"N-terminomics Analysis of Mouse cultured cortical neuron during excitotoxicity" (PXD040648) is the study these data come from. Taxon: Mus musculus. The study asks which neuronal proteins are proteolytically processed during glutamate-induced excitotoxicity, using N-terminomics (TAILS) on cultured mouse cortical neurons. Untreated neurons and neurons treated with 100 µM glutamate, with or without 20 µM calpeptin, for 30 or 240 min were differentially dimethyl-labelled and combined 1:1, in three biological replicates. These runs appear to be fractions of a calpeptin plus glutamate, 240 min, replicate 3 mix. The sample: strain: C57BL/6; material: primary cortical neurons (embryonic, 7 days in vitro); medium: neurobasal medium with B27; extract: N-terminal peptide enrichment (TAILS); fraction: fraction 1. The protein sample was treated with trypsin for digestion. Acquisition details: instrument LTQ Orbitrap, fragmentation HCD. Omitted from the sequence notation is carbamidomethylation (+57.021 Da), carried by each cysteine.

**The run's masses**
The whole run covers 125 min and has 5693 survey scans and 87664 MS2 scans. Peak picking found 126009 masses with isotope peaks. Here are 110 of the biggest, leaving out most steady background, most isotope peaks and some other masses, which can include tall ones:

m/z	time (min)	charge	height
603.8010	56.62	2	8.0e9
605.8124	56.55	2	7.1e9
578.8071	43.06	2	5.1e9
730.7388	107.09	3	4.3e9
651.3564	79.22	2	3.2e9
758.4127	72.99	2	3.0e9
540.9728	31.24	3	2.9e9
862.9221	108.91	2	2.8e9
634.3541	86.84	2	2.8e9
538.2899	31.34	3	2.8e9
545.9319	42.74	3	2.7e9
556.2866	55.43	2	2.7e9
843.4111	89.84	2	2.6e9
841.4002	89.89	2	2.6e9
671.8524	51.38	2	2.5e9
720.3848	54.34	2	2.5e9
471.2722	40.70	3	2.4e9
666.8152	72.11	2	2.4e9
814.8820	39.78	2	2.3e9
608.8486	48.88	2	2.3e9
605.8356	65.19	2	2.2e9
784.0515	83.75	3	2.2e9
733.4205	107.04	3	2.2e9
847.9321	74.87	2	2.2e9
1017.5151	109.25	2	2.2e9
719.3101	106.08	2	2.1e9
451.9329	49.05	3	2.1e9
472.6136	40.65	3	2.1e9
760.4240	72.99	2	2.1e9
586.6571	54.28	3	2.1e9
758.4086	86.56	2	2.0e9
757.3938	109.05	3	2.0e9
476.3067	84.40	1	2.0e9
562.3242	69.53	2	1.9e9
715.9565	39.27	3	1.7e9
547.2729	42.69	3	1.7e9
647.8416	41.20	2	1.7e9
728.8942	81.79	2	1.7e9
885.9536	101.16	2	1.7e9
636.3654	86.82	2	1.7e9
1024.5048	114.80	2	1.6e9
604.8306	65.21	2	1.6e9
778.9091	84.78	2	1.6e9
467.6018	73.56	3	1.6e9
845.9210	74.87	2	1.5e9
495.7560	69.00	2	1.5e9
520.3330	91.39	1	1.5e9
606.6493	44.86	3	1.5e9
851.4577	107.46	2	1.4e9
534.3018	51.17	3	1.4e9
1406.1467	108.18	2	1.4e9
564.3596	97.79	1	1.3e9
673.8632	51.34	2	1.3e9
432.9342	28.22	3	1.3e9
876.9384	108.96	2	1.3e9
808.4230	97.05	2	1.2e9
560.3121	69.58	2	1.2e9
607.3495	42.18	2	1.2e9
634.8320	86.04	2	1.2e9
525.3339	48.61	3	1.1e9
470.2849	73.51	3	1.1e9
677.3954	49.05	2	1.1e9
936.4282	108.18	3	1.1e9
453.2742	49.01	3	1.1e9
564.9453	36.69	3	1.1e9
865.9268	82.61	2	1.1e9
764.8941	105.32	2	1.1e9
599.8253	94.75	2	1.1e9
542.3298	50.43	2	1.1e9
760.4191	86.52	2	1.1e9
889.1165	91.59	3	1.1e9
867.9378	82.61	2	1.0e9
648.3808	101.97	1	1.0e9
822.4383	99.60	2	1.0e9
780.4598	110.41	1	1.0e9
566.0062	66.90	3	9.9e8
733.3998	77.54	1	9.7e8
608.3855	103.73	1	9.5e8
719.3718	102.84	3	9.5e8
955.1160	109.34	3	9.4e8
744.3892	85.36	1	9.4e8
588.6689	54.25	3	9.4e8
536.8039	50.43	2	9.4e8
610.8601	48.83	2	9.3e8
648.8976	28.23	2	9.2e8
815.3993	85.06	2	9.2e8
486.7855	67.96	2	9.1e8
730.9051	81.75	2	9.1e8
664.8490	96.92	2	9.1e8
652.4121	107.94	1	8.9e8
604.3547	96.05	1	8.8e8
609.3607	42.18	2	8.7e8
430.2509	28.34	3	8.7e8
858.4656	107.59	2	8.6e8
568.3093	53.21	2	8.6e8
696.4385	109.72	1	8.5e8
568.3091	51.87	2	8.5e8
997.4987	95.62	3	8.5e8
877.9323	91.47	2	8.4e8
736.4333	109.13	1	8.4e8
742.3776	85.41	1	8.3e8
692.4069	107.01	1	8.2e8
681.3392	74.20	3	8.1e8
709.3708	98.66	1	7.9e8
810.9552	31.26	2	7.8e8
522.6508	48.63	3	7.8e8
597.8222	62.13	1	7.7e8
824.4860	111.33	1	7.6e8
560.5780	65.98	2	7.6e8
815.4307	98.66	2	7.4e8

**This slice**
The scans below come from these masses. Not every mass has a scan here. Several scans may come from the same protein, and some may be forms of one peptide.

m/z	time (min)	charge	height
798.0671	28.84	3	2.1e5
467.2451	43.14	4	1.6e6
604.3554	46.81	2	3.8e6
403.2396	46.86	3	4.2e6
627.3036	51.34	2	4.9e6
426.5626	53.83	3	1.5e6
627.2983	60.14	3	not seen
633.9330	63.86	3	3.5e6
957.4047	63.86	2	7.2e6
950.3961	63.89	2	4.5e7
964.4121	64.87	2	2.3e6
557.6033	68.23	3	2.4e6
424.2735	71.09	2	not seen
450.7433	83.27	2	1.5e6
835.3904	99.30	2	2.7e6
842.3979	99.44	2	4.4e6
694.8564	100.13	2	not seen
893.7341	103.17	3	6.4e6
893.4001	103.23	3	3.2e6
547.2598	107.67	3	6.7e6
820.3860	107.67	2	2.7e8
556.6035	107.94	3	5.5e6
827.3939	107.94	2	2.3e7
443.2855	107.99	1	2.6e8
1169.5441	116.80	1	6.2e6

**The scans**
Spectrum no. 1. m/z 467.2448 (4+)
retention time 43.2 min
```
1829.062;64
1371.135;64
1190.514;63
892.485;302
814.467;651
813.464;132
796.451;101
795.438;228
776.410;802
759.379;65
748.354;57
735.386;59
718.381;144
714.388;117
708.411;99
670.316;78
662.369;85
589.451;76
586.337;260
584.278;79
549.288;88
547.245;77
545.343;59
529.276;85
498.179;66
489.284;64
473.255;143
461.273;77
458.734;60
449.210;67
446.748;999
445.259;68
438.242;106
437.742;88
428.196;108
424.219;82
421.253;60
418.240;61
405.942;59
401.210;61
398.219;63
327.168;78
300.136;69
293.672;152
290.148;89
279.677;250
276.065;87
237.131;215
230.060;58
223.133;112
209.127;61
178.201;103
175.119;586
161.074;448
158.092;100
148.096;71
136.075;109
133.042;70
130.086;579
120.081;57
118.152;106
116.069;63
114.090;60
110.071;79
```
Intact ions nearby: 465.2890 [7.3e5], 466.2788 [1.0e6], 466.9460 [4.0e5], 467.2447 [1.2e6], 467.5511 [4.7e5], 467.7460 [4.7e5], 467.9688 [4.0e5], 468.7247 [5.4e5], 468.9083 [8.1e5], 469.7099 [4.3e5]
Possible identities:
1. [Dimethyl]-CK[Dimethyl]QLICDPSYVK[Dimethyl]DR [0.90]
Source protein: Rab GDP dissociation inhibitor beta (Gdi2, Q61598)
Assigned peaks: 175.119 y_1 +R; 290.148 y_2 +D; 545.343 y_4 +VK[Dimethyl]; 708.411 y_5 +Y; 795.438 y_6 +S; 398.219 y_6 2+; 892.485 y_7 +P; 446.748 y_7 2+; 584.278 y_9 2+ +CD; 473.255 b_3 +[Dimethyl]-CK[Dimethyl]Q; 237.131 b_3 2+; 586.337 b_4 +L; 293.672 b_4 2+; 158.092 y_1-NH3; 437.742 y_7-H2O 2+; 438.242 y_7-NH3 2+; 161.074 a_1; 445.259 a_3; 276.065 int. CD; 718.381 int. PSYVK[Dimethyl]D; 133.042 Imm-C(cam); 136.075 Imm-Y

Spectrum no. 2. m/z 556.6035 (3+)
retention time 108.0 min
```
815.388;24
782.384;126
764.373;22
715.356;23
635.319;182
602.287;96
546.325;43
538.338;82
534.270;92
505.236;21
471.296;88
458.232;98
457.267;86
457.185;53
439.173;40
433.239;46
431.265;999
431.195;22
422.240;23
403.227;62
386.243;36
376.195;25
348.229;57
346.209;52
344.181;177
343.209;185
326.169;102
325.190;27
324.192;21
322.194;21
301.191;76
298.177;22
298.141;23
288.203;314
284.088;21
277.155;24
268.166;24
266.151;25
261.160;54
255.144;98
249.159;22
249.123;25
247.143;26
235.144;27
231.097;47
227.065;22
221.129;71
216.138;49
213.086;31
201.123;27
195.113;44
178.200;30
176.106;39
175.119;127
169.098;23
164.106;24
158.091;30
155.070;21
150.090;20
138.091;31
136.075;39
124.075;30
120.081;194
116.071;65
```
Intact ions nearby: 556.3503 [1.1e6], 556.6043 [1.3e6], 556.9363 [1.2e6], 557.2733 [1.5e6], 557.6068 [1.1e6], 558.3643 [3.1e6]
Possible identities:
1. [Dimethyl]-DSLLQDGEFTMDLR [0.90]
Source protein: Profilin-1 (Pfn1, P62962)
Assigned peaks: 175.119 y_1 +R; 288.203 y_2 +L; 403.227 y_3 +D; 534.270 y_4 +M; 635.319 y_5 +T; 782.384 y_6 +F; 231.097 b_2 +[Dimethyl]-DS; 344.181 b_3 +L; 457.267 b_4 +L; 158.091 y_1-NH3; 764.373 y_6-H2O; 213.086 b_2-H2O; 326.169 b_3-H2O; 116.071 a_1; 120.081 Imm-F

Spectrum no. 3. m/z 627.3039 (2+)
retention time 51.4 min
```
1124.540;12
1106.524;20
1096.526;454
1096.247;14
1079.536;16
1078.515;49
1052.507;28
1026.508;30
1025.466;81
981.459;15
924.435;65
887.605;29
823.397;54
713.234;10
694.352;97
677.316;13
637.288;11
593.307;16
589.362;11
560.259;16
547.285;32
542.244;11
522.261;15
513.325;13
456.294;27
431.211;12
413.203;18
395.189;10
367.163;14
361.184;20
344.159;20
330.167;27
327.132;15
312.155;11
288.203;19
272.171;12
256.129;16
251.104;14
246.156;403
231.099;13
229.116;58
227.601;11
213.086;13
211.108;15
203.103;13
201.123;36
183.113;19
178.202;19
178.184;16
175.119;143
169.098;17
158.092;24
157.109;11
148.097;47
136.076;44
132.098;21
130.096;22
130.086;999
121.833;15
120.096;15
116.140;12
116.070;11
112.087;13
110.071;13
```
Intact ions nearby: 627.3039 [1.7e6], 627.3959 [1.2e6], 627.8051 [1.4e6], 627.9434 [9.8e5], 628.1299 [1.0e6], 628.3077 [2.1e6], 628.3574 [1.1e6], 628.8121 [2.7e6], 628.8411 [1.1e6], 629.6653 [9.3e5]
Possible identities:
1. [Dimethyl]-EATTEFSVDAR [0.90]
Source protein: Filamin-A (Flna, Q8BTM8)
Assigned peaks: 175.119 y_1 +R; 246.156 y_2 +A; 361.184 y_3 +D; 547.285 y_5 +SV; 694.352 y_6 +F; 823.397 y_7 +E; 924.435 y_8 +T; 1096.526 y_10 +AT; 229.116 b_2 +[Dimethyl]-EA; 330.167 b_3 +T; 431.211 b_4 +T; 560.259 b_5 +E; 157.109 y_1-H2O; 158.092 y_1-NH3; 344.159 y_3-NH3; 1078.515 y_10-H2O; 211.108 b_2-H2O; 312.155 b_3-H2O; 413.203 b_4-H2O; 542.244 b_5-H2O; 130.086 a_1; 201.123 a_2; 203.103 int. TT; 213.086 int. TE-H2O; 231.099 int. TE; 112.087 Imm-R-NH3

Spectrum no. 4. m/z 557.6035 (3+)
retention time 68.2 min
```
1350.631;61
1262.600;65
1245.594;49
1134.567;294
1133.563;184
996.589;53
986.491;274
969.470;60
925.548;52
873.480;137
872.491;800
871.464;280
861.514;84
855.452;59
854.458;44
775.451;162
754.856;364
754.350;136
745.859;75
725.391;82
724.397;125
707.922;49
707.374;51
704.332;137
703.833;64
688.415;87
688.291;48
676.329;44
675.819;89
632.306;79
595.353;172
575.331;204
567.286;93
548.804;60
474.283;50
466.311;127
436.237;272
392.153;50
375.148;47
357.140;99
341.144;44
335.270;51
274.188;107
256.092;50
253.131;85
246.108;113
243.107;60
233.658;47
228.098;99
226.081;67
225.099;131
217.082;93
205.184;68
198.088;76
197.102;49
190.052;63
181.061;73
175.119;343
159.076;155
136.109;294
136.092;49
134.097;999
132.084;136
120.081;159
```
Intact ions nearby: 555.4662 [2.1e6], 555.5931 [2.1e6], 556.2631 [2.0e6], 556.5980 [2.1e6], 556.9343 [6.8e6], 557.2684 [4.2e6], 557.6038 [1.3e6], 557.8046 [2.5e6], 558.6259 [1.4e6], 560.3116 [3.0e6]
Possible identities:
1. [Dimethyl:2H(4)]-MTGSEFDFEEMK[Dimethyl:2H(4)]R [0.90]
Source protein: Rab GDP dissociation inhibitor beta (Gdi2, Q61598)
Assigned peaks: 175.119 y_1 +R; 335.270 y_2 +K[Dimethyl:2H(4)]; 466.311 y_3 +M; 233.658 y_3 2+; 595.353 y_4 +E; 724.397 y_5 +E; 871.464 y_6 +F; 436.237 y_6 2+; 986.491 y_7 +D; 1133.563 y_8 +F; 567.286 y_8 2+; 1262.600 y_9 +E; 703.833 y_11 2+ +GS; 754.350 y_12 2+ +T; 707.374 y_5-NH3; 969.470 y_7-NH3; 136.109 a_1; 228.098 int. TGS-H2O; 246.108 int. TGS; 375.148 int. TGSE; 120.081 Imm-F

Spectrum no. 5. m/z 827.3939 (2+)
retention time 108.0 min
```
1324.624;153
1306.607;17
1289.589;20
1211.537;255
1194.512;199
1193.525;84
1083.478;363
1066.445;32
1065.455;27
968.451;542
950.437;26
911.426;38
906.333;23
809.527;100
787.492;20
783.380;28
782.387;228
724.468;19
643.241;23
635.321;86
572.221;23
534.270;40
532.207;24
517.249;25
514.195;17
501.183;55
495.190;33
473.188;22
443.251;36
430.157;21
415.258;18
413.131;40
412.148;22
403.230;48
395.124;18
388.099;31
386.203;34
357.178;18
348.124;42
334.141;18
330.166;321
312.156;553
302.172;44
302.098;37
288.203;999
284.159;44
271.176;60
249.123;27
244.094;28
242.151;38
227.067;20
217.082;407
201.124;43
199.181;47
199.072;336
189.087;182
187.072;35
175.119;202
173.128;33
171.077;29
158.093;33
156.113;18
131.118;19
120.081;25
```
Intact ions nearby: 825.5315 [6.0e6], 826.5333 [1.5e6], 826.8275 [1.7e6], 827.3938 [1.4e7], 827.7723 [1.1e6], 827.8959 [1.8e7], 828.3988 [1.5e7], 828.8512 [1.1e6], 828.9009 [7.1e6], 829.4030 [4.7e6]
Possible identities: unknown

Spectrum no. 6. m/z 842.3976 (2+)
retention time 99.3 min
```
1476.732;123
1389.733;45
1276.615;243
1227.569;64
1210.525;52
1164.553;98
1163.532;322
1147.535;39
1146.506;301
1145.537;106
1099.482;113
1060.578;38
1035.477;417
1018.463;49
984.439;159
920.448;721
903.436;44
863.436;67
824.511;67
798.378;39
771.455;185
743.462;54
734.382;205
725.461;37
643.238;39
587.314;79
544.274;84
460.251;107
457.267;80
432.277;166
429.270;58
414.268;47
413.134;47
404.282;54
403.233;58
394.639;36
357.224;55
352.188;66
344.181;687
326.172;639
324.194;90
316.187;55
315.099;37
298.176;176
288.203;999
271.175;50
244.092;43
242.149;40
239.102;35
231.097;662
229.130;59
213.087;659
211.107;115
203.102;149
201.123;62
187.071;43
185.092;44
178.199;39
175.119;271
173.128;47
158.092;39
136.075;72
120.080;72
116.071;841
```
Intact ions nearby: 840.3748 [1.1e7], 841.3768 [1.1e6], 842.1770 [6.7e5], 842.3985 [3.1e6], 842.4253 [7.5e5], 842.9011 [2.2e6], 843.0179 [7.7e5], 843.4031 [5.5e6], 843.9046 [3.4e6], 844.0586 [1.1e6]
Relative to scan 2, the neutral mass is about 15.99 Da heavier. Recurring here: scan 2's b_2, b_3, b_4, y_1, y_2 and y_3. Shifted by that mass: scan 2's y_6 to 798.378.
Possible identities:
1. [Dimethyl]-DSLLQDGEFTM[Oxidation]DLR [0.90]
Source protein: Profilin-1 (Pfn1, P62962)
Assigned peaks: 175.119 y_1 +R; 288.203 y_2 +L; 403.233 y_3 +D; 798.378 y_6 +FTM[Oxidation]; 984.439 y_8 +GE; 1099.482 y_9 +D; 231.097 b_2 +[Dimethyl]-DS; 344.181 b_3 +L; 457.267 b_4 +L; 158.092 y_1-NH3; 271.175 y_2-NH3; 587.314 y_5-CH4SO; 734.382 y_6-CH4SO; 920.448 y_8-CH4SO; 1035.477 y_9-CH4SO; 1163.532 y_10-CH4SO; 1276.615 y_11-CH4SO; 1476.732 y_13-CH4SO; 213.087 b_2-H2O; 326.172 b_3-H2O; 116.071 a_1; 203.102 a_2; 316.187 a_3; 429.270 a_4; 173.128 int. SL-CO; 187.071 int. GE; 201.123 int. SL; 242.149 int. LQ; 244.092 int. QD; 120.080 Imm-F

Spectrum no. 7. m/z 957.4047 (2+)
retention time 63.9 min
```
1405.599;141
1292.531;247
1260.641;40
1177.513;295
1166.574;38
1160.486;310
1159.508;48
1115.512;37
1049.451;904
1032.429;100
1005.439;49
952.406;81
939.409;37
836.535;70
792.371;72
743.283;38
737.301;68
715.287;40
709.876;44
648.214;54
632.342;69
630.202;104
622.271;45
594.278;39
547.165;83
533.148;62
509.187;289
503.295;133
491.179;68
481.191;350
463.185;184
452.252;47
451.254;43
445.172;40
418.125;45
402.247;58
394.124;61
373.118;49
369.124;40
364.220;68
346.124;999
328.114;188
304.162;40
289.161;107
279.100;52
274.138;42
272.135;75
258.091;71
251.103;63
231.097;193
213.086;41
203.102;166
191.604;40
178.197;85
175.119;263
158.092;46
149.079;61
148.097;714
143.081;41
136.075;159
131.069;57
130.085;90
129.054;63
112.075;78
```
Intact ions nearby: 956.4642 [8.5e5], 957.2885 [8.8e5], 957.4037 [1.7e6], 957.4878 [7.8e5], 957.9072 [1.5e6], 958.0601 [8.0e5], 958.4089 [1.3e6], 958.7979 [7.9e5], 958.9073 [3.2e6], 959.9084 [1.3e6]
Possible identities: not identified

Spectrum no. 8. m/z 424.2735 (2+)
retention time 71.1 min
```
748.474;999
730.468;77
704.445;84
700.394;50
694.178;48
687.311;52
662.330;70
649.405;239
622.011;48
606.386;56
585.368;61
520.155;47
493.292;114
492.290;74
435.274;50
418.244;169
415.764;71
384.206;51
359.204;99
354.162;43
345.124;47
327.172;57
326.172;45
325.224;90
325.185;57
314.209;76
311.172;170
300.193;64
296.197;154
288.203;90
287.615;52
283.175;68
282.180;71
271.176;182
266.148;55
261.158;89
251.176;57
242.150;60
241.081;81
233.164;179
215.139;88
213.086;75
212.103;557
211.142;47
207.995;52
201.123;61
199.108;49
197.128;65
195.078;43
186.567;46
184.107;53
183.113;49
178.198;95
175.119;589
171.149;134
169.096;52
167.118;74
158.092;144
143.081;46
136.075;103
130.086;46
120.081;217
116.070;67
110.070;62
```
Possible identities:
1. [Dimethyl]-AVTIFIR [0.90]
Source protein: T-complex protein 1 subunit epsilon (Cct5, P80316)
Assigned peaks: 175.119 y_1 +R; 288.203 y_2 +I; 435.274 y_3 +F; 649.405 y_5 +TI; 748.474 y_6 +V; 300.193 b_3 +[Dimethyl]-AVT; 158.092 y_1-NH3; 271.176 y_2-NH3; 418.244 y_3-NH3; 730.468 y_6-H2O; 282.180 b_3-H2O; 171.149 a_2; 415.764 parent-NH3 2+; 183.113 int. VT-H2O; 197.128 int. TI-H2O; 201.123 int. VT; 215.139 int. TI; 233.164 int. IF-CO; 261.158 int. IF; 296.197 int. VTI-H2O; 314.209 int. VTI; 120.081 Imm-F

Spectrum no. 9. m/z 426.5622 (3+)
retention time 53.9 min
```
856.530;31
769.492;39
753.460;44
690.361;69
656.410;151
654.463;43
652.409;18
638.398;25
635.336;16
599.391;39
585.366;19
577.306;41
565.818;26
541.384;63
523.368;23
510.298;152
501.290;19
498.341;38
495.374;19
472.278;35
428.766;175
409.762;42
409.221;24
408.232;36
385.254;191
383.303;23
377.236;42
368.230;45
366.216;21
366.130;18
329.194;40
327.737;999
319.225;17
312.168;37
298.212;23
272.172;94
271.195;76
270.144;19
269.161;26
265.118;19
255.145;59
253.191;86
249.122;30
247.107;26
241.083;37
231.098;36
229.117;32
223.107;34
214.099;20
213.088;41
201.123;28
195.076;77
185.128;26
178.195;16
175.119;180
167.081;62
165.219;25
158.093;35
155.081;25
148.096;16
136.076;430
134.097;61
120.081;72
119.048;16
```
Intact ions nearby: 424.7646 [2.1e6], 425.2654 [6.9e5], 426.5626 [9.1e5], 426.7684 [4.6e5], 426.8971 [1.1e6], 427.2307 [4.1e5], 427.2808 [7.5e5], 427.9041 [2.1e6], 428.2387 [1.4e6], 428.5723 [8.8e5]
Possible identities:
1. EEYSDLK[Dimethyl]LPR [0.90]
Source protein: Attractin (Atrn, Q9WU60)
Assigned peaks: 175.119 y_1 +R; 272.172 y_2 +P; 385.254 y_3 +L; 541.384 y_4 +K[Dimethyl]; 271.195 y_4 2+; 654.463 y_5 +L; 327.737 y_5 2+; 769.492 y_6 +D; 856.530 y_7 +S; 428.766 y_7 2+; 510.298 y_8 2+ +Y; 158.093 y_1-NH3; 255.145 y_2-NH3; 368.230 y_3-NH3; 319.225 y_5-NH3 2+; 501.290 y_8-H2O 2+; 565.818 y_9-H2O 2+; 241.083 b_2-H2O; 231.098 a_2; 201.123 int. DL-CO; 229.117 int. DL; 366.130 int. YSD; 383.303 int. LK[Dimethyl]L; 472.278 int. SDLK[Dimethyl]; 136.076 Imm-Y

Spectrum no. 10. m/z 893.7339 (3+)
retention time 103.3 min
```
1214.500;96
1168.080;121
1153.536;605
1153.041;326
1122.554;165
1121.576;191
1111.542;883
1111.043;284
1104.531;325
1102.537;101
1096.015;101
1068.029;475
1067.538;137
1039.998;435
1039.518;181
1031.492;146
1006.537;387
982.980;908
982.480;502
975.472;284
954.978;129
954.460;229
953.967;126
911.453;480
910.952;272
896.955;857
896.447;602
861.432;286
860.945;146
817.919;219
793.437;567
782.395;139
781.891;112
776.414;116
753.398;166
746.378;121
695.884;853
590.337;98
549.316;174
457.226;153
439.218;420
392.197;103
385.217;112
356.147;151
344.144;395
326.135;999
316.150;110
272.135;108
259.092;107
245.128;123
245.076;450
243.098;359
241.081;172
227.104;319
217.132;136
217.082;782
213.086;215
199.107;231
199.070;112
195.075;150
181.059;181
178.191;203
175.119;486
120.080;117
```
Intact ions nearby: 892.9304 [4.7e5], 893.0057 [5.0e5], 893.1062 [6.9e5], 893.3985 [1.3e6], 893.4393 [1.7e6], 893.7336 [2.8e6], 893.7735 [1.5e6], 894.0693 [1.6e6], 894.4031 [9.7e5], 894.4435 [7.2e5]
Possible identities:
1. DEEPEEEGEEDLRDGGVPFFINR at M+1 [0.99]
Source protein: Tubulinyl-Tyr carboxypeptidase 1 (Vash1, Q8C1W1)
Assigned peaks: 175.119 y_1 +R; 549.316 y_4 +FIN; 793.437 y_6 +PF; 1121.576 y_10; 695.884 y_12 2+ +LR; 753.398 y_13 2+ +D; 817.919 y_14 2+ +E; 910.952 y_16 2+ +GE; 975.472 y_17 2+ +E; 1039.998 y_18 2+ +E; 1153.041 y_20 2+ +PE; 245.076 b_2 +DE; 272.135 y_2-NH3; 385.217 y_3-NH3; 776.414 y_6-NH3; 217.082 a_2; 356.147 int. EEP; 392.197 int. PFF; 120.080 Imm-F; 911.453 y_16 2+ isotope; 1153.536 y_20 2+ isotope

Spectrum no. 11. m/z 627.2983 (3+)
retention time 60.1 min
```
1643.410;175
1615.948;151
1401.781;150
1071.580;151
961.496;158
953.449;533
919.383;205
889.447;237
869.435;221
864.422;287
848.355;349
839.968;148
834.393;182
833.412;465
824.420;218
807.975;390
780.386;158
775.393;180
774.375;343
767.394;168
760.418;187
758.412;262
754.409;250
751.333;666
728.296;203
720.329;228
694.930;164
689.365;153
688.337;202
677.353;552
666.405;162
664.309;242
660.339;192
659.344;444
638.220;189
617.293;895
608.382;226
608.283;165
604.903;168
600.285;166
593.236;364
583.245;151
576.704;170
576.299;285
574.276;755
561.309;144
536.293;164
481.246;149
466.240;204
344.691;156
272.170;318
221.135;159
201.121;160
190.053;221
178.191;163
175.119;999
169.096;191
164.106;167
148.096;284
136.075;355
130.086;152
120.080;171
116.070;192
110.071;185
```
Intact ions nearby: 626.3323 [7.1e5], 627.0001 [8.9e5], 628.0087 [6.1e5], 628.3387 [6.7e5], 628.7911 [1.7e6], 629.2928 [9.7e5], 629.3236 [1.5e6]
Possible identities:
1. [Dimethyl]-SPYTVTVGQACNPAACR [0.90]
Source protein: Filamin-A (Flna, Q8BTM8)
Assigned peaks: 175.119 y_1 +R; 574.276 y_5; 848.355 y_7 +CN; 919.383 y_8 +A; 834.393 y_15 2+; 116.070 b_1 +[Dimethyl]-S; 576.299 b_5; 677.353 b_6 +T; 961.496 b_9 +VGQ; 659.344 b_6-H2O; 758.412 b_7-H2O; 136.075 Imm-Y

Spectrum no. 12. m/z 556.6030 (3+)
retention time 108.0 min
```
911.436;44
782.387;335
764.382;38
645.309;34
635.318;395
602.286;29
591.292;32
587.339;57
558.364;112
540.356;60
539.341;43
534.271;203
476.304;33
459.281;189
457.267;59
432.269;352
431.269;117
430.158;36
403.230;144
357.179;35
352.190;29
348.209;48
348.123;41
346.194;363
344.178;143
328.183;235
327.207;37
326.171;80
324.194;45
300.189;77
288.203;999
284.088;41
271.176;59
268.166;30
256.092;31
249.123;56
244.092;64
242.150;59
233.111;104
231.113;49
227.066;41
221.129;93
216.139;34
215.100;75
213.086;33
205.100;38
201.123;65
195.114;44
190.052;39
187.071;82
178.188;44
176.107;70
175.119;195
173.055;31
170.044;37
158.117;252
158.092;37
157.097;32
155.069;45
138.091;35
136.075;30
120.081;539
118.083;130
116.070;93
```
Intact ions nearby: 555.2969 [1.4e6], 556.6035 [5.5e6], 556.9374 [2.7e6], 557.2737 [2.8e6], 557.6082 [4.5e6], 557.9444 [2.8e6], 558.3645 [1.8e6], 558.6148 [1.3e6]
The same precursor as scan 2 and at about the same time. Recurring here: that scan's b_3, b_4, y_1, y_2, y_3, y_4, y_5 and y_6.
Possible identities:
1. [Dimethyl]-DSLLQDGEFTMDLR [0.90]
Source protein: Profilin-1 (Pfn1, P62962)
Assigned peaks: 175.119 y_1 +R; 288.203 y_2 +L; 403.230 y_3 +D; 534.271 y_4 +M; 635.318 y_5 +T; 782.387 y_6 +F; 911.436 y_7 +E; 344.178 b_3 +[Dimethyl]-DSL; 457.267 b_4 +L; 158.092 y_1-NH3; 271.176 y_2-NH3; 764.382 y_6-H2O; 213.086 b_2-H2O; 326.171 b_3-H2O; 116.070 a_1; 173.055 int. DG; 187.071 int. GE; 201.123 int. SL; 221.129 int. FT-CO; 231.113 int. FT-H2O; 242.150 int. LQ; 244.092 int. QD; 249.123 int. FT; 348.123 int. TMD; 357.179 int. LQD; 430.158 int. QDGE; 120.081 Imm-F

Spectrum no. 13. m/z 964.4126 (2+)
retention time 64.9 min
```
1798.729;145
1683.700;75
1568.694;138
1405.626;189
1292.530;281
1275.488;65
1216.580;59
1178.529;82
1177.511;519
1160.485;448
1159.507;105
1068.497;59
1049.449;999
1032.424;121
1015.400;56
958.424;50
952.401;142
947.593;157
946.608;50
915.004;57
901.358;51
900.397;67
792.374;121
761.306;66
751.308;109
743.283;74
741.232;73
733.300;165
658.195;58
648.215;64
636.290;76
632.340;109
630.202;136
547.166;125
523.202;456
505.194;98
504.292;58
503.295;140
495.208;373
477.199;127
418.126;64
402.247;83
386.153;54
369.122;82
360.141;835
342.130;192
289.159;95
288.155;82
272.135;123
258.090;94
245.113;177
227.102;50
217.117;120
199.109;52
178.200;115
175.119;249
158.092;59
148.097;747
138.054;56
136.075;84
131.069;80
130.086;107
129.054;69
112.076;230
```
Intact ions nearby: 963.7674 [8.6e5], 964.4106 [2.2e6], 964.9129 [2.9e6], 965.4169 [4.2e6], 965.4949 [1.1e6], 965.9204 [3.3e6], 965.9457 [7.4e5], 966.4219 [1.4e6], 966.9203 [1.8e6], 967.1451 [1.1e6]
Possible identities:
1. [Dimethyl]-TDDYLDQPCCETINR [0.90]
Source protein: Rab GDP dissociation inhibitor beta (Gdi2, Q61598)
Assigned peaks: 175.119 y_1 +R; 289.159 y_2 +N; 402.247 y_3 +I; 503.295 y_4 +T; 632.340 y_5 +E; 792.374 y_6 +C; 952.401 y_7 +C; 1049.449 y_8 +P; 1177.511 y_9 +Q; 1292.530 y_10 +D; 1405.626 y_11 +L; 1568.694 y_12 +Y; 1683.700 y_13 +D; 1798.729 y_14 +D; 130.086 b_1 +[Dimethyl]-T; 245.113 b_2 +D; 360.141 b_3 +D; 523.202 b_4 +Y; 636.290 b_5 +L; 751.308 b_6 +D; 158.092 y_1-NH3; 272.135 y_2-NH3; 1032.424 y_8-NH3; 1159.507 y_9-H2O; 1160.485 y_9-NH3; 1275.488 y_10-NH3; 227.102 b_2-H2O; 342.130 b_3-H2O; 505.194 b_4-H2O; 733.300 b_6-H2O; 958.424 b_8-H2O; 217.117 a_2; 495.208 a_4; 258.090 int. PC; 386.153 int. QPC; 547.166 int. PCCE; 648.215 int. PCCET; 136.075 Imm-Y

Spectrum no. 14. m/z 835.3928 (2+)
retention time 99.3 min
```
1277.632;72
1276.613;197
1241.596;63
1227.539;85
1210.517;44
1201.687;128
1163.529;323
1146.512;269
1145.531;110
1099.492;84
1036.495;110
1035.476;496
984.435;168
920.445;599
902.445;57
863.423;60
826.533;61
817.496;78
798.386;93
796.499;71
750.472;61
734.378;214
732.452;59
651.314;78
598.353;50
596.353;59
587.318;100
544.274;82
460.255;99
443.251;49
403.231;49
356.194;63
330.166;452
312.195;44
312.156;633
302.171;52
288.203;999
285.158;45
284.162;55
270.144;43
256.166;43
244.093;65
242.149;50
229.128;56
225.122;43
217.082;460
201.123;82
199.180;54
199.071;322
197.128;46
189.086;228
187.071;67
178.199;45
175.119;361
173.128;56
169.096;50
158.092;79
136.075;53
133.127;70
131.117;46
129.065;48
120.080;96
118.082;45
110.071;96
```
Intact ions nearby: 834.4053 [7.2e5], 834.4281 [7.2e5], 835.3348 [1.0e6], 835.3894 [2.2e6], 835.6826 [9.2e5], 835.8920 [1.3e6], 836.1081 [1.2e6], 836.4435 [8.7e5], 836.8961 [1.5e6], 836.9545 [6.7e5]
Possible identities: not identified

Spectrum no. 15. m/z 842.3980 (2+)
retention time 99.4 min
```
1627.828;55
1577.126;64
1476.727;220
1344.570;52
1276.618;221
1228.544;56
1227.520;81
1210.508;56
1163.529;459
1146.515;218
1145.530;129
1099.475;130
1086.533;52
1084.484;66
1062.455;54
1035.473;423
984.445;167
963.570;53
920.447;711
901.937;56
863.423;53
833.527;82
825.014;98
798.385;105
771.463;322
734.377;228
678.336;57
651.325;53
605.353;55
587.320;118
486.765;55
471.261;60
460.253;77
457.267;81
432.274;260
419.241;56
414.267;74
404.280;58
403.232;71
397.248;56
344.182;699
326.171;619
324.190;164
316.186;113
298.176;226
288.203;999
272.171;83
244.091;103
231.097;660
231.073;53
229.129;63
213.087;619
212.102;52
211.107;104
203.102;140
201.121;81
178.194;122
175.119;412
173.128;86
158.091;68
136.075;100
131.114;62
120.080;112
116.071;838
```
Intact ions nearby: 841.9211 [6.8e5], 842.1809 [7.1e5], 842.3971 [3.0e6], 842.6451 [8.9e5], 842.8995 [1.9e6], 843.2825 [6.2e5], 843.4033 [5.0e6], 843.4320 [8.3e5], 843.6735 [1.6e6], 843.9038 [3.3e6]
Same precursor as scan 6 and at about the same time. Shared peaks include scan 6's b_3, b_4, y_1, y_2, y_3, y_6, y_8 and y_9.
Possible identities:
1. [Dimethyl]-DSLLQDGEFTM[Oxidation]DLR [0.90]
Source protein: Profilin-1 (Pfn1, P62962)
Assigned peaks: 175.119 y_1 +R; 288.203 y_2 +L; 403.232 y_3 +D; 798.385 y_6 +FTM[Oxidation]; 984.445 y_8 +GE; 1099.475 y_9 +D; 1227.520 y_10 +Q; 231.097 b_2 +[Dimethyl]-DS; 344.182 b_3 +L; 457.267 b_4 +L; 158.091 y_1-NH3; 587.320 y_5-CH4SO; 863.423 y_7-CH4SO; 920.447 y_8-CH4SO; 1035.473 y_9-CH4SO; 1163.529 y_10-CH4SO; 1210.508 y_10-NH3; 1276.618 y_11-CH4SO; 1476.727 y_13-CH4SO; 213.087 b_2-H2O; 326.171 b_3-H2O; 116.071 a_1; 203.102 a_2; 316.186 a_3; 244.091 int. QD; 120.080 Imm-F

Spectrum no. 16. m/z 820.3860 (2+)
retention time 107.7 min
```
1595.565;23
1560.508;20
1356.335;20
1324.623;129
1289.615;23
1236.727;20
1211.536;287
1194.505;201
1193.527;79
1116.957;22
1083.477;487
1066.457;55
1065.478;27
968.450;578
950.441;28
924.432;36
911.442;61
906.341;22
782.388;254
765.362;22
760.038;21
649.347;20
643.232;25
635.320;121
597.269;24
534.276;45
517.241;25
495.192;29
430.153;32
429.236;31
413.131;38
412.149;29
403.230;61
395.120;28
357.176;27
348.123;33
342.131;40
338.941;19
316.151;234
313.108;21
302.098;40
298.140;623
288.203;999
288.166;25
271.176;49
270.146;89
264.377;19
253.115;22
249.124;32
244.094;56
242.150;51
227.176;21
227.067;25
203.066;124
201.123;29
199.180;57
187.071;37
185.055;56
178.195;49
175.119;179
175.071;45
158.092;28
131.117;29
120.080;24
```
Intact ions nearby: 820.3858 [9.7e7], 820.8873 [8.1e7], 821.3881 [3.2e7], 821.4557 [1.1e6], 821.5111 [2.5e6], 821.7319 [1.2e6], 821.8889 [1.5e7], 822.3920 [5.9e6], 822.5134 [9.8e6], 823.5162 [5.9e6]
Relative to scan 12, this peptide measures about 28.03 Da lighter. The peaks in common include that scan's y_1, y_2, y_3, y_4, y_5 and y_6. Moved by the same mass: that scan's b_3 to 316.151, b_4 to 429.236.
Possible identities:
1. DSLLQDGEFTMDLR [0.99]
Source protein: Profilin-1 (Pfn1, P62962)
Assigned peaks: 175.119 y_1 +R; 288.203 y_2 +L; 403.230 y_3 +D; 534.276 y_4 +M; 635.320 y_5 +T; 782.388 y_6 +F; 968.450 y_8 +GE; 1083.477 y_9 +D; 1211.536 y_10 +Q; 1324.623 y_11 +L; 203.066 b_2 +DS; 316.151 b_3 +L; 429.236 b_4 +L; 158.092 y_1-NH3; 271.176 y_2-NH3; 517.241 y_4-NH3; 765.362 y_6-NH3; 950.441 y_8-H2O; 1066.457 y_9-NH3; 1193.527 y_10-H2O; 1194.505 y_10-NH3; 597.269 y_10-H2O 2+; 185.055 b_2-H2O; 298.140 b_3-H2O; 175.071 a_2; 187.071 int. GE; 199.180 int. LL-CO; 201.123 int. SL; 227.176 int. LL; 242.150 int. LQ; 244.094 int. QD; 249.124 int. FT; 302.098 int. DGE; 348.123 int. TMD; 357.176 int. LQD; 495.192 int. FTMD; 120.080 Imm-F

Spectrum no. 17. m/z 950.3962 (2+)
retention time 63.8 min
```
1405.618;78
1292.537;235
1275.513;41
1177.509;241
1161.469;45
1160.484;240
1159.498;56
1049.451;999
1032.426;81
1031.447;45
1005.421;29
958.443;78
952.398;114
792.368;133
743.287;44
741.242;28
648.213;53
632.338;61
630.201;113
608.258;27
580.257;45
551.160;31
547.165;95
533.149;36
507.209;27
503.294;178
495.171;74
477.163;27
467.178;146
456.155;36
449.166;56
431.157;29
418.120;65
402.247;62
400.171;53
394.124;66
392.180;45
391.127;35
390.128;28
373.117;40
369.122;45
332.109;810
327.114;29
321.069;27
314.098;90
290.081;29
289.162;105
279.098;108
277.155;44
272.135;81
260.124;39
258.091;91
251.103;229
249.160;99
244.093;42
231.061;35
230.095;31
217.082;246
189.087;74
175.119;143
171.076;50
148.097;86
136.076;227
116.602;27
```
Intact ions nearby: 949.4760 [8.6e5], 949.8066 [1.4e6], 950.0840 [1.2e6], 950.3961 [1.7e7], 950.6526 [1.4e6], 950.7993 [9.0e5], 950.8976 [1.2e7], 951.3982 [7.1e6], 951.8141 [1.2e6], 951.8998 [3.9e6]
Compared with scan 13, the neutral mass is about 28.03 Da lighter. Recurring here: that scan's y_4, y_5, y_6, y_7, y_8, y_9, y_10 and y_11. Shifted by that mass: that scan's b_2 to 217.082, b_3 to 332.109, b_4 to 495.171, b_5 to 608.258.
Possible identities:
1. TDDYLDQPCCETINR [0.99]
Source protein: Rab GDP dissociation inhibitor beta (Gdi2, Q61598)
Assigned peaks: 175.119 y_1 +R; 289.162 y_2 +N; 402.247 y_3 +I; 503.294 y_4 +T; 632.338 y_5 +E; 792.368 y_6 +C; 952.398 y_7 +C; 1049.451 y_8 +P; 1177.509 y_9 +Q; 1292.537 y_10 +D; 1405.618 y_11 +L; 217.082 b_2 +TD; 332.109 b_3 +D; 495.171 b_4 +Y; 608.258 b_5 +L; 272.135 y_2-NH3; 1031.447 y_8-H2O; 1032.426 y_8-NH3; 1159.498 y_9-H2O; 1160.484 y_9-NH3; 580.257 y_9-H2O 2+; 1275.513 y_10-NH3; 314.098 b_3-H2O; 477.163 b_4-H2O; 189.087 a_2; 467.178 a_4; 230.095 int. PC-CO; 231.061 int. DD; 244.093 int. DQ; 249.160 int. YL-CO; 251.103 int. DY-CO; 258.091 int. PC; 277.155 int. YL; 279.098 int. DY; 290.081 int. CE; 321.069 int. CC; 373.117 int. CET-H2O; 391.127 int. CET; 392.180 int. DYL; 394.124 int. DDY; 418.120 int. PCC; 507.209 int. DDYL; 547.165 int. PCCE; 551.160 int. CCET; 648.213 int. PCCET; 136.076 Imm-Y

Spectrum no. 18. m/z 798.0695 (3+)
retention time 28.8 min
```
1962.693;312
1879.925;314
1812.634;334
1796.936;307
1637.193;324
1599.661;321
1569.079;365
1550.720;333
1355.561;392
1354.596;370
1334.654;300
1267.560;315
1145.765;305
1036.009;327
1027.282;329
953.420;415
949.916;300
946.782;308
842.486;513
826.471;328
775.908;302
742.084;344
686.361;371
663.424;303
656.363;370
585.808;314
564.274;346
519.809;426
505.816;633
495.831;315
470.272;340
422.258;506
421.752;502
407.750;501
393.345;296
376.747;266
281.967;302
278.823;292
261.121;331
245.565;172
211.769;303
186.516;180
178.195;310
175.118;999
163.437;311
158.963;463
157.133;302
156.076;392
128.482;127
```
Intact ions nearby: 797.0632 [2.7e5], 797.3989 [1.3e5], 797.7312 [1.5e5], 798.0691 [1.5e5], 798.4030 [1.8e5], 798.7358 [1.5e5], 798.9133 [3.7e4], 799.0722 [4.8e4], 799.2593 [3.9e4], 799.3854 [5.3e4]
Possible identities:
1. LCK[Dimethyl]AQGK[Dimethyl]PVSGQESSQSPYER [0.35]
2. another sequence or form [0.65]
Source protein: Protein transport protein Sec31A (Sec31a, Q3UPL0), if the peptide is right
Assigned peaks: 175.118 y_1 +R; 564.274 y_4 +PYE; 953.420 y_8; 1267.560 y_11 +GQE; 1354.596 y_12 +S; 1550.720 y_14 +PV; 686.361 b_6; 842.486 b_7 +K[Dimethyl]; 421.752 b_7 2+; 470.272 b_8 2+ +P; 519.809 b_9 2+ +V; 1036.009 b_19-H2O 2+; 422.258 b_7 2+ isotope

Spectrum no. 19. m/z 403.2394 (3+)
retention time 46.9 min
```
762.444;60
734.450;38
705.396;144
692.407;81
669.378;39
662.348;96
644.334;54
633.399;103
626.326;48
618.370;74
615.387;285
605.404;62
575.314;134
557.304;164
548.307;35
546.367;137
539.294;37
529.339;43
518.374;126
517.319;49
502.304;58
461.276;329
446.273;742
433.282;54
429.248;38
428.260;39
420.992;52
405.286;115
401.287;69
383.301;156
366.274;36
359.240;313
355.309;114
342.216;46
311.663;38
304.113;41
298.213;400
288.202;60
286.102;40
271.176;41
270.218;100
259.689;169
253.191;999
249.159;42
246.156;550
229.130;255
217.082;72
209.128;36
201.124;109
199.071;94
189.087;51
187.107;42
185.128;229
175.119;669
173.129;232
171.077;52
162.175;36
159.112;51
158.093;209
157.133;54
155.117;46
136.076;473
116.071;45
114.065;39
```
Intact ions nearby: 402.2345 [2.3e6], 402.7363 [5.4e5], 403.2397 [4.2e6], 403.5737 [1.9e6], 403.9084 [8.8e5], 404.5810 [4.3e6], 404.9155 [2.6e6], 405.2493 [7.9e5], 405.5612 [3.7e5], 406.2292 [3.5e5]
Possible identities:
1. IK[Dimethyl]LYSESLAR [0.85]
2. another sequence or form [0.15]
Source protein: Rab GDP dissociation inhibitor beta (Gdi2, Q61598) (or a close relative)
Assigned peaks: 175.119 y_1 +R; 246.156 y_2 +A; 359.240 y_3 +L; 446.273 y_4 +S; 575.314 y_5 +E; 662.348 y_6 +S; 270.218 b_2 +IK[Dimethyl]; 383.301 b_3 +L; 546.367 b_4 +Y; 633.399 b_5 +S; 762.444 b_6 +E; 158.093 y_1-NH3; 229.130 y_2-NH3; 342.216 y_3-NH3; 428.260 y_4-H2O; 429.248 y_4-NH3; 557.304 y_5-H2O; 644.334 y_6-H2O; 253.191 b_2-NH3; 366.274 b_3-NH3; 529.339 b_4-NH3; 615.387 b_5-H2O; 355.309 a_3; 518.374 a_4; 605.404 a_5; 734.450 a_6; 157.133 int. LA-CO; 173.129 int. SL-CO; 185.128 int. LA; 189.087 int. SE-CO; 199.071 int. SE-H2O; 201.124 int. SL; 217.082 int. SE; 286.102 int. SES-H2O; 304.113 int. SES; 433.282 int. K[Dimethyl]LY; 136.076 Imm-Y

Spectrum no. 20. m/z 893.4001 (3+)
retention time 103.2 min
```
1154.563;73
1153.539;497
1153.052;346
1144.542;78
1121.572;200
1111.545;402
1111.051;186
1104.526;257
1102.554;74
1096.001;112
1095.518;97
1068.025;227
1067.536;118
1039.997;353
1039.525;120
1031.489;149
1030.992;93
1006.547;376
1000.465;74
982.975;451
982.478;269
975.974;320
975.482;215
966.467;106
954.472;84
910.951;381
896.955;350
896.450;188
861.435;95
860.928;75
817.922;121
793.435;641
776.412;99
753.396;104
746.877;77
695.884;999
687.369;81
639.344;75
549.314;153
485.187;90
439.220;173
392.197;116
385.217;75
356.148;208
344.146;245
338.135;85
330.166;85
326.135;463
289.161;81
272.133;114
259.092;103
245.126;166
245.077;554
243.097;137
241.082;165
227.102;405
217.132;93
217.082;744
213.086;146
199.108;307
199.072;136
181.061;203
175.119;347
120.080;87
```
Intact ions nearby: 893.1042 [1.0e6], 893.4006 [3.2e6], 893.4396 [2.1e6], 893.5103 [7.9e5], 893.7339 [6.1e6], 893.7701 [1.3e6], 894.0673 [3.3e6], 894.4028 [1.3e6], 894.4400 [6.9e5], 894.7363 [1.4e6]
Possible identities:
1. DEEPEEEGEEDLRDGGVPFFINR [0.99]
Source protein: Tubulinyl-Tyr carboxypeptidase 1 (Vash1, Q8C1W1)
Assigned peaks: 175.119 y_1 +R; 289.161 y_2 +N; 549.314 y_4 +FI; 793.435 y_6 +PF; 1006.547 y_9 +GGV; 1121.572 y_10 +D; 639.344 y_11 2+ +R; 695.884 y_12 2+ +L; 753.396 y_13 2+ +D; 817.922 y_14 2+ +E; 910.951 y_16 2+ +GE; 975.482 y_17 2+ +E; 1039.997 y_18 2+ +E; 1104.526 y_19 2+ +E; 1153.052 y_20 2+ +P; 245.077 b_2 +DE; 272.133 y_2-NH3; 385.217 y_3-NH3; 776.412 y_6-NH3; 687.369 y_12-NH3 2+; 966.467 y_17-H2O 2+; 1030.992 y_18-H2O 2+; 1031.489 y_18-NH3 2+; 1095.518 y_19-H2O 2+; 1096.001 y_19-NH3 2+; 1144.542 y_20-NH3 2+; 217.082 a_2; 199.108 int. EP-CO; 217.132 int. PF-CO; 227.102 int. EP; 241.082 int. EE-H2O; 245.126 int. PF; 259.092 int. EE; 338.135 int. EEP-H2O; 356.148 int. EEP; 392.197 int. PFF; 485.187 int. EEPE; 120.080 Imm-F

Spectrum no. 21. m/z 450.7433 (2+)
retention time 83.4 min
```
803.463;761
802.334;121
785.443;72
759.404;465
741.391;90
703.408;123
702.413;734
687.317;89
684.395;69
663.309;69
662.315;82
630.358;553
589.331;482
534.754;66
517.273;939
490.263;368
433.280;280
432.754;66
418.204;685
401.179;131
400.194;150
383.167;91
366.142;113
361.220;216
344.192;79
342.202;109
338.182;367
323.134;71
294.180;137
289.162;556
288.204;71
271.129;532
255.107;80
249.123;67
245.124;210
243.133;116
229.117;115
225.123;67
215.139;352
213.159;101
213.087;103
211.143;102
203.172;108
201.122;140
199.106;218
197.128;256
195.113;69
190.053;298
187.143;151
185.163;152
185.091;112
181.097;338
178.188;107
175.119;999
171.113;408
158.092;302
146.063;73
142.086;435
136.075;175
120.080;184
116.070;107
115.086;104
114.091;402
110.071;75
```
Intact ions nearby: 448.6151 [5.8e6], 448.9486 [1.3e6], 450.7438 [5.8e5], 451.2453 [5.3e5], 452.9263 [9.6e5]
Possible identities:
1. [Acetyl]-VELVENR [0.99]
Source protein: Inhibitor of growth protein 1 (Ing1, Q9QXV3)
Assigned peaks: 175.119 y_1 +R; 289.162 y_2 +N; 418.204 y_3 +E; 517.273 y_4 +V; 630.358 y_5 +L; 759.404 y_6 +E; 142.086 b_1 +[Acetyl]-V; 271.129 b_2 +E; 158.092 y_1-NH3; 400.194 y_3-H2O; 401.179 y_3-NH3; 741.391 y_6-H2O; 114.091 a_1; 243.133 a_2; 185.163 int. LV-CO; 201.122 int. VE-CO; 213.159 int. LV; 229.117 int. VE; 342.202 int. ELV

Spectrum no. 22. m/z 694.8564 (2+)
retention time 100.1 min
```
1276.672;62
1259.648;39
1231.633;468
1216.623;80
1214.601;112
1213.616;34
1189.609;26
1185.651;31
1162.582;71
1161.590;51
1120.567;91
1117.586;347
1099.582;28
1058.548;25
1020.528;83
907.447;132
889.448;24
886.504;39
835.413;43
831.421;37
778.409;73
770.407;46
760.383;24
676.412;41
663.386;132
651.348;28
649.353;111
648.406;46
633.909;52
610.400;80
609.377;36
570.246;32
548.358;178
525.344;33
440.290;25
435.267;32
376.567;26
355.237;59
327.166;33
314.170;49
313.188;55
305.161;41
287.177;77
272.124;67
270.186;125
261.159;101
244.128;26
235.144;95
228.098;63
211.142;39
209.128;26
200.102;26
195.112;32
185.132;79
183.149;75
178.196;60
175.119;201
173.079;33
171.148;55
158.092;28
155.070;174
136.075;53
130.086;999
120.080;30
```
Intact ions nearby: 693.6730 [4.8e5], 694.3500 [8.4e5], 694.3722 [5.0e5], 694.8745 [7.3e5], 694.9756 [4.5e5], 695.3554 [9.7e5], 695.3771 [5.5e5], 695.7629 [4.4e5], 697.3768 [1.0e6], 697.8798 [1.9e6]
Possible identities:
1. [Dimethyl]-ENPIEDDLIFR [0.90]
Source protein: Tripartite motif-containing protein 2 (Trim2, Q9ESN6)
Assigned peaks: 175.119 y_1 +R; 435.267 y_3 +IF; 548.358 y_4 +L; 663.386 y_5 +D; 778.409 y_6 +D; 907.447 y_7 +E; 1020.528 y_8 +I; 1117.586 y_9 +P; 1231.633 y_10 +N; 272.124 b_2 +[Dimethyl]-EN; 1214.601 b_10; 158.092 y_1-NH3; 305.161 y_2-NH3; 889.448 y_7-H2O; 1099.582 y_9-H2O; 1213.616 y_10-H2O; 130.086 a_1; 244.128 a_2; 183.149 int. PI-CO; 211.142 int. PI; 261.159 int. IF; 120.080 Imm-F

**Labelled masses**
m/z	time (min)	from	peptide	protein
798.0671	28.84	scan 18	LCK[Dimethyl]AQGK[Dimethyl]PVSGQESSQSPYER (only a guess)	Sec31a, if the peptide is right
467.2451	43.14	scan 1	[Dimethyl]-CK[Dimethyl]QLICDPSYVK[Dimethyl]DR	Gdi2
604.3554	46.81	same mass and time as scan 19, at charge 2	IK[Dimethyl]LYSESLAR	Gdi2 (or a close relative)
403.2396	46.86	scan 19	IK[Dimethyl]LYSESLAR	Gdi2 (or a close relative)
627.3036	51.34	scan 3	[Dimethyl]-EATTEFSVDAR	Flna
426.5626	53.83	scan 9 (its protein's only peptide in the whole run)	EEYSDLK[Dimethyl]LPR	Atrn (rests on one peptide)
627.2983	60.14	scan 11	[Dimethyl]-SPYTVTVGQACNPAACR	Flna
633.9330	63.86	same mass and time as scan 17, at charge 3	TDDYLDQPCCETINR	Gdi2
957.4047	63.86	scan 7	no label	-
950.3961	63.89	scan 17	TDDYLDQPCCETINR	Gdi2
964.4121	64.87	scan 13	[Dimethyl]-TDDYLDQPCCETINR	Gdi2
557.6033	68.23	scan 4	[Dimethyl:2H(4)]-MTGSEFDFEEMK[Dimethyl:2H(4)]R	Gdi2
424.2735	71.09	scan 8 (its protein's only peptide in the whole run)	[Dimethyl]-AVTIFIR	Cct5 (rests on one peptide)
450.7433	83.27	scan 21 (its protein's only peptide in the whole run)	[Acetyl]-VELVENR	Ing1 (rests on one peptide)
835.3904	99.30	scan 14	no label	-
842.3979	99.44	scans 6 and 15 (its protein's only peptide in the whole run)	[Dimethyl]-DSLLQDGEFTM[Oxidation]DLR	Pfn1 (rests on one peptide)
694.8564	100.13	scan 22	[Dimethyl]-ENPIEDDLIFR	Trim2
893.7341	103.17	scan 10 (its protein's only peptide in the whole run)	DEEPEEEGEEDLRDGGVPFFINR at M+1	Vash1 (rests on one peptide)
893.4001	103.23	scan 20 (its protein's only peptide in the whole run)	DEEPEEEGEEDLRDGGVPFFINR	Vash1 (rests on one peptide)
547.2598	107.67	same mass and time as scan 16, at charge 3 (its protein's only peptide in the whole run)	DSLLQDGEFTMDLR	Pfn1 (rests on one peptide)
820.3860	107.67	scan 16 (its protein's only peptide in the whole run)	DSLLQDGEFTMDLR	Pfn1 (rests on one peptide)
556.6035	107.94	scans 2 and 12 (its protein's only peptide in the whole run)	[Dimethyl]-DSLLQDGEFTMDLR	Pfn1 (rests on one peptide)
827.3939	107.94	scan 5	no label	-
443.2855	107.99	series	likely an ethoxylated polymer, one of a series 44.026 Da apart in neutral mass	-
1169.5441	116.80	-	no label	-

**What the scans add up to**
- Scans 1, 4, 13, 17 and 19: 4 peptides of Rab GDP dissociation inhibitor beta (Gdi2, Q61598). These scans cover residues 194-218, 277-290 and 424-436 of its 445 residues. 1 of the peptides could also come from a close relative.
- Scans 3 and 11: 2 peptides of Filamin-A (Flna, Q8BTM8). These scans cover residues 468-484 and 1273-1283 of its 2647 residues.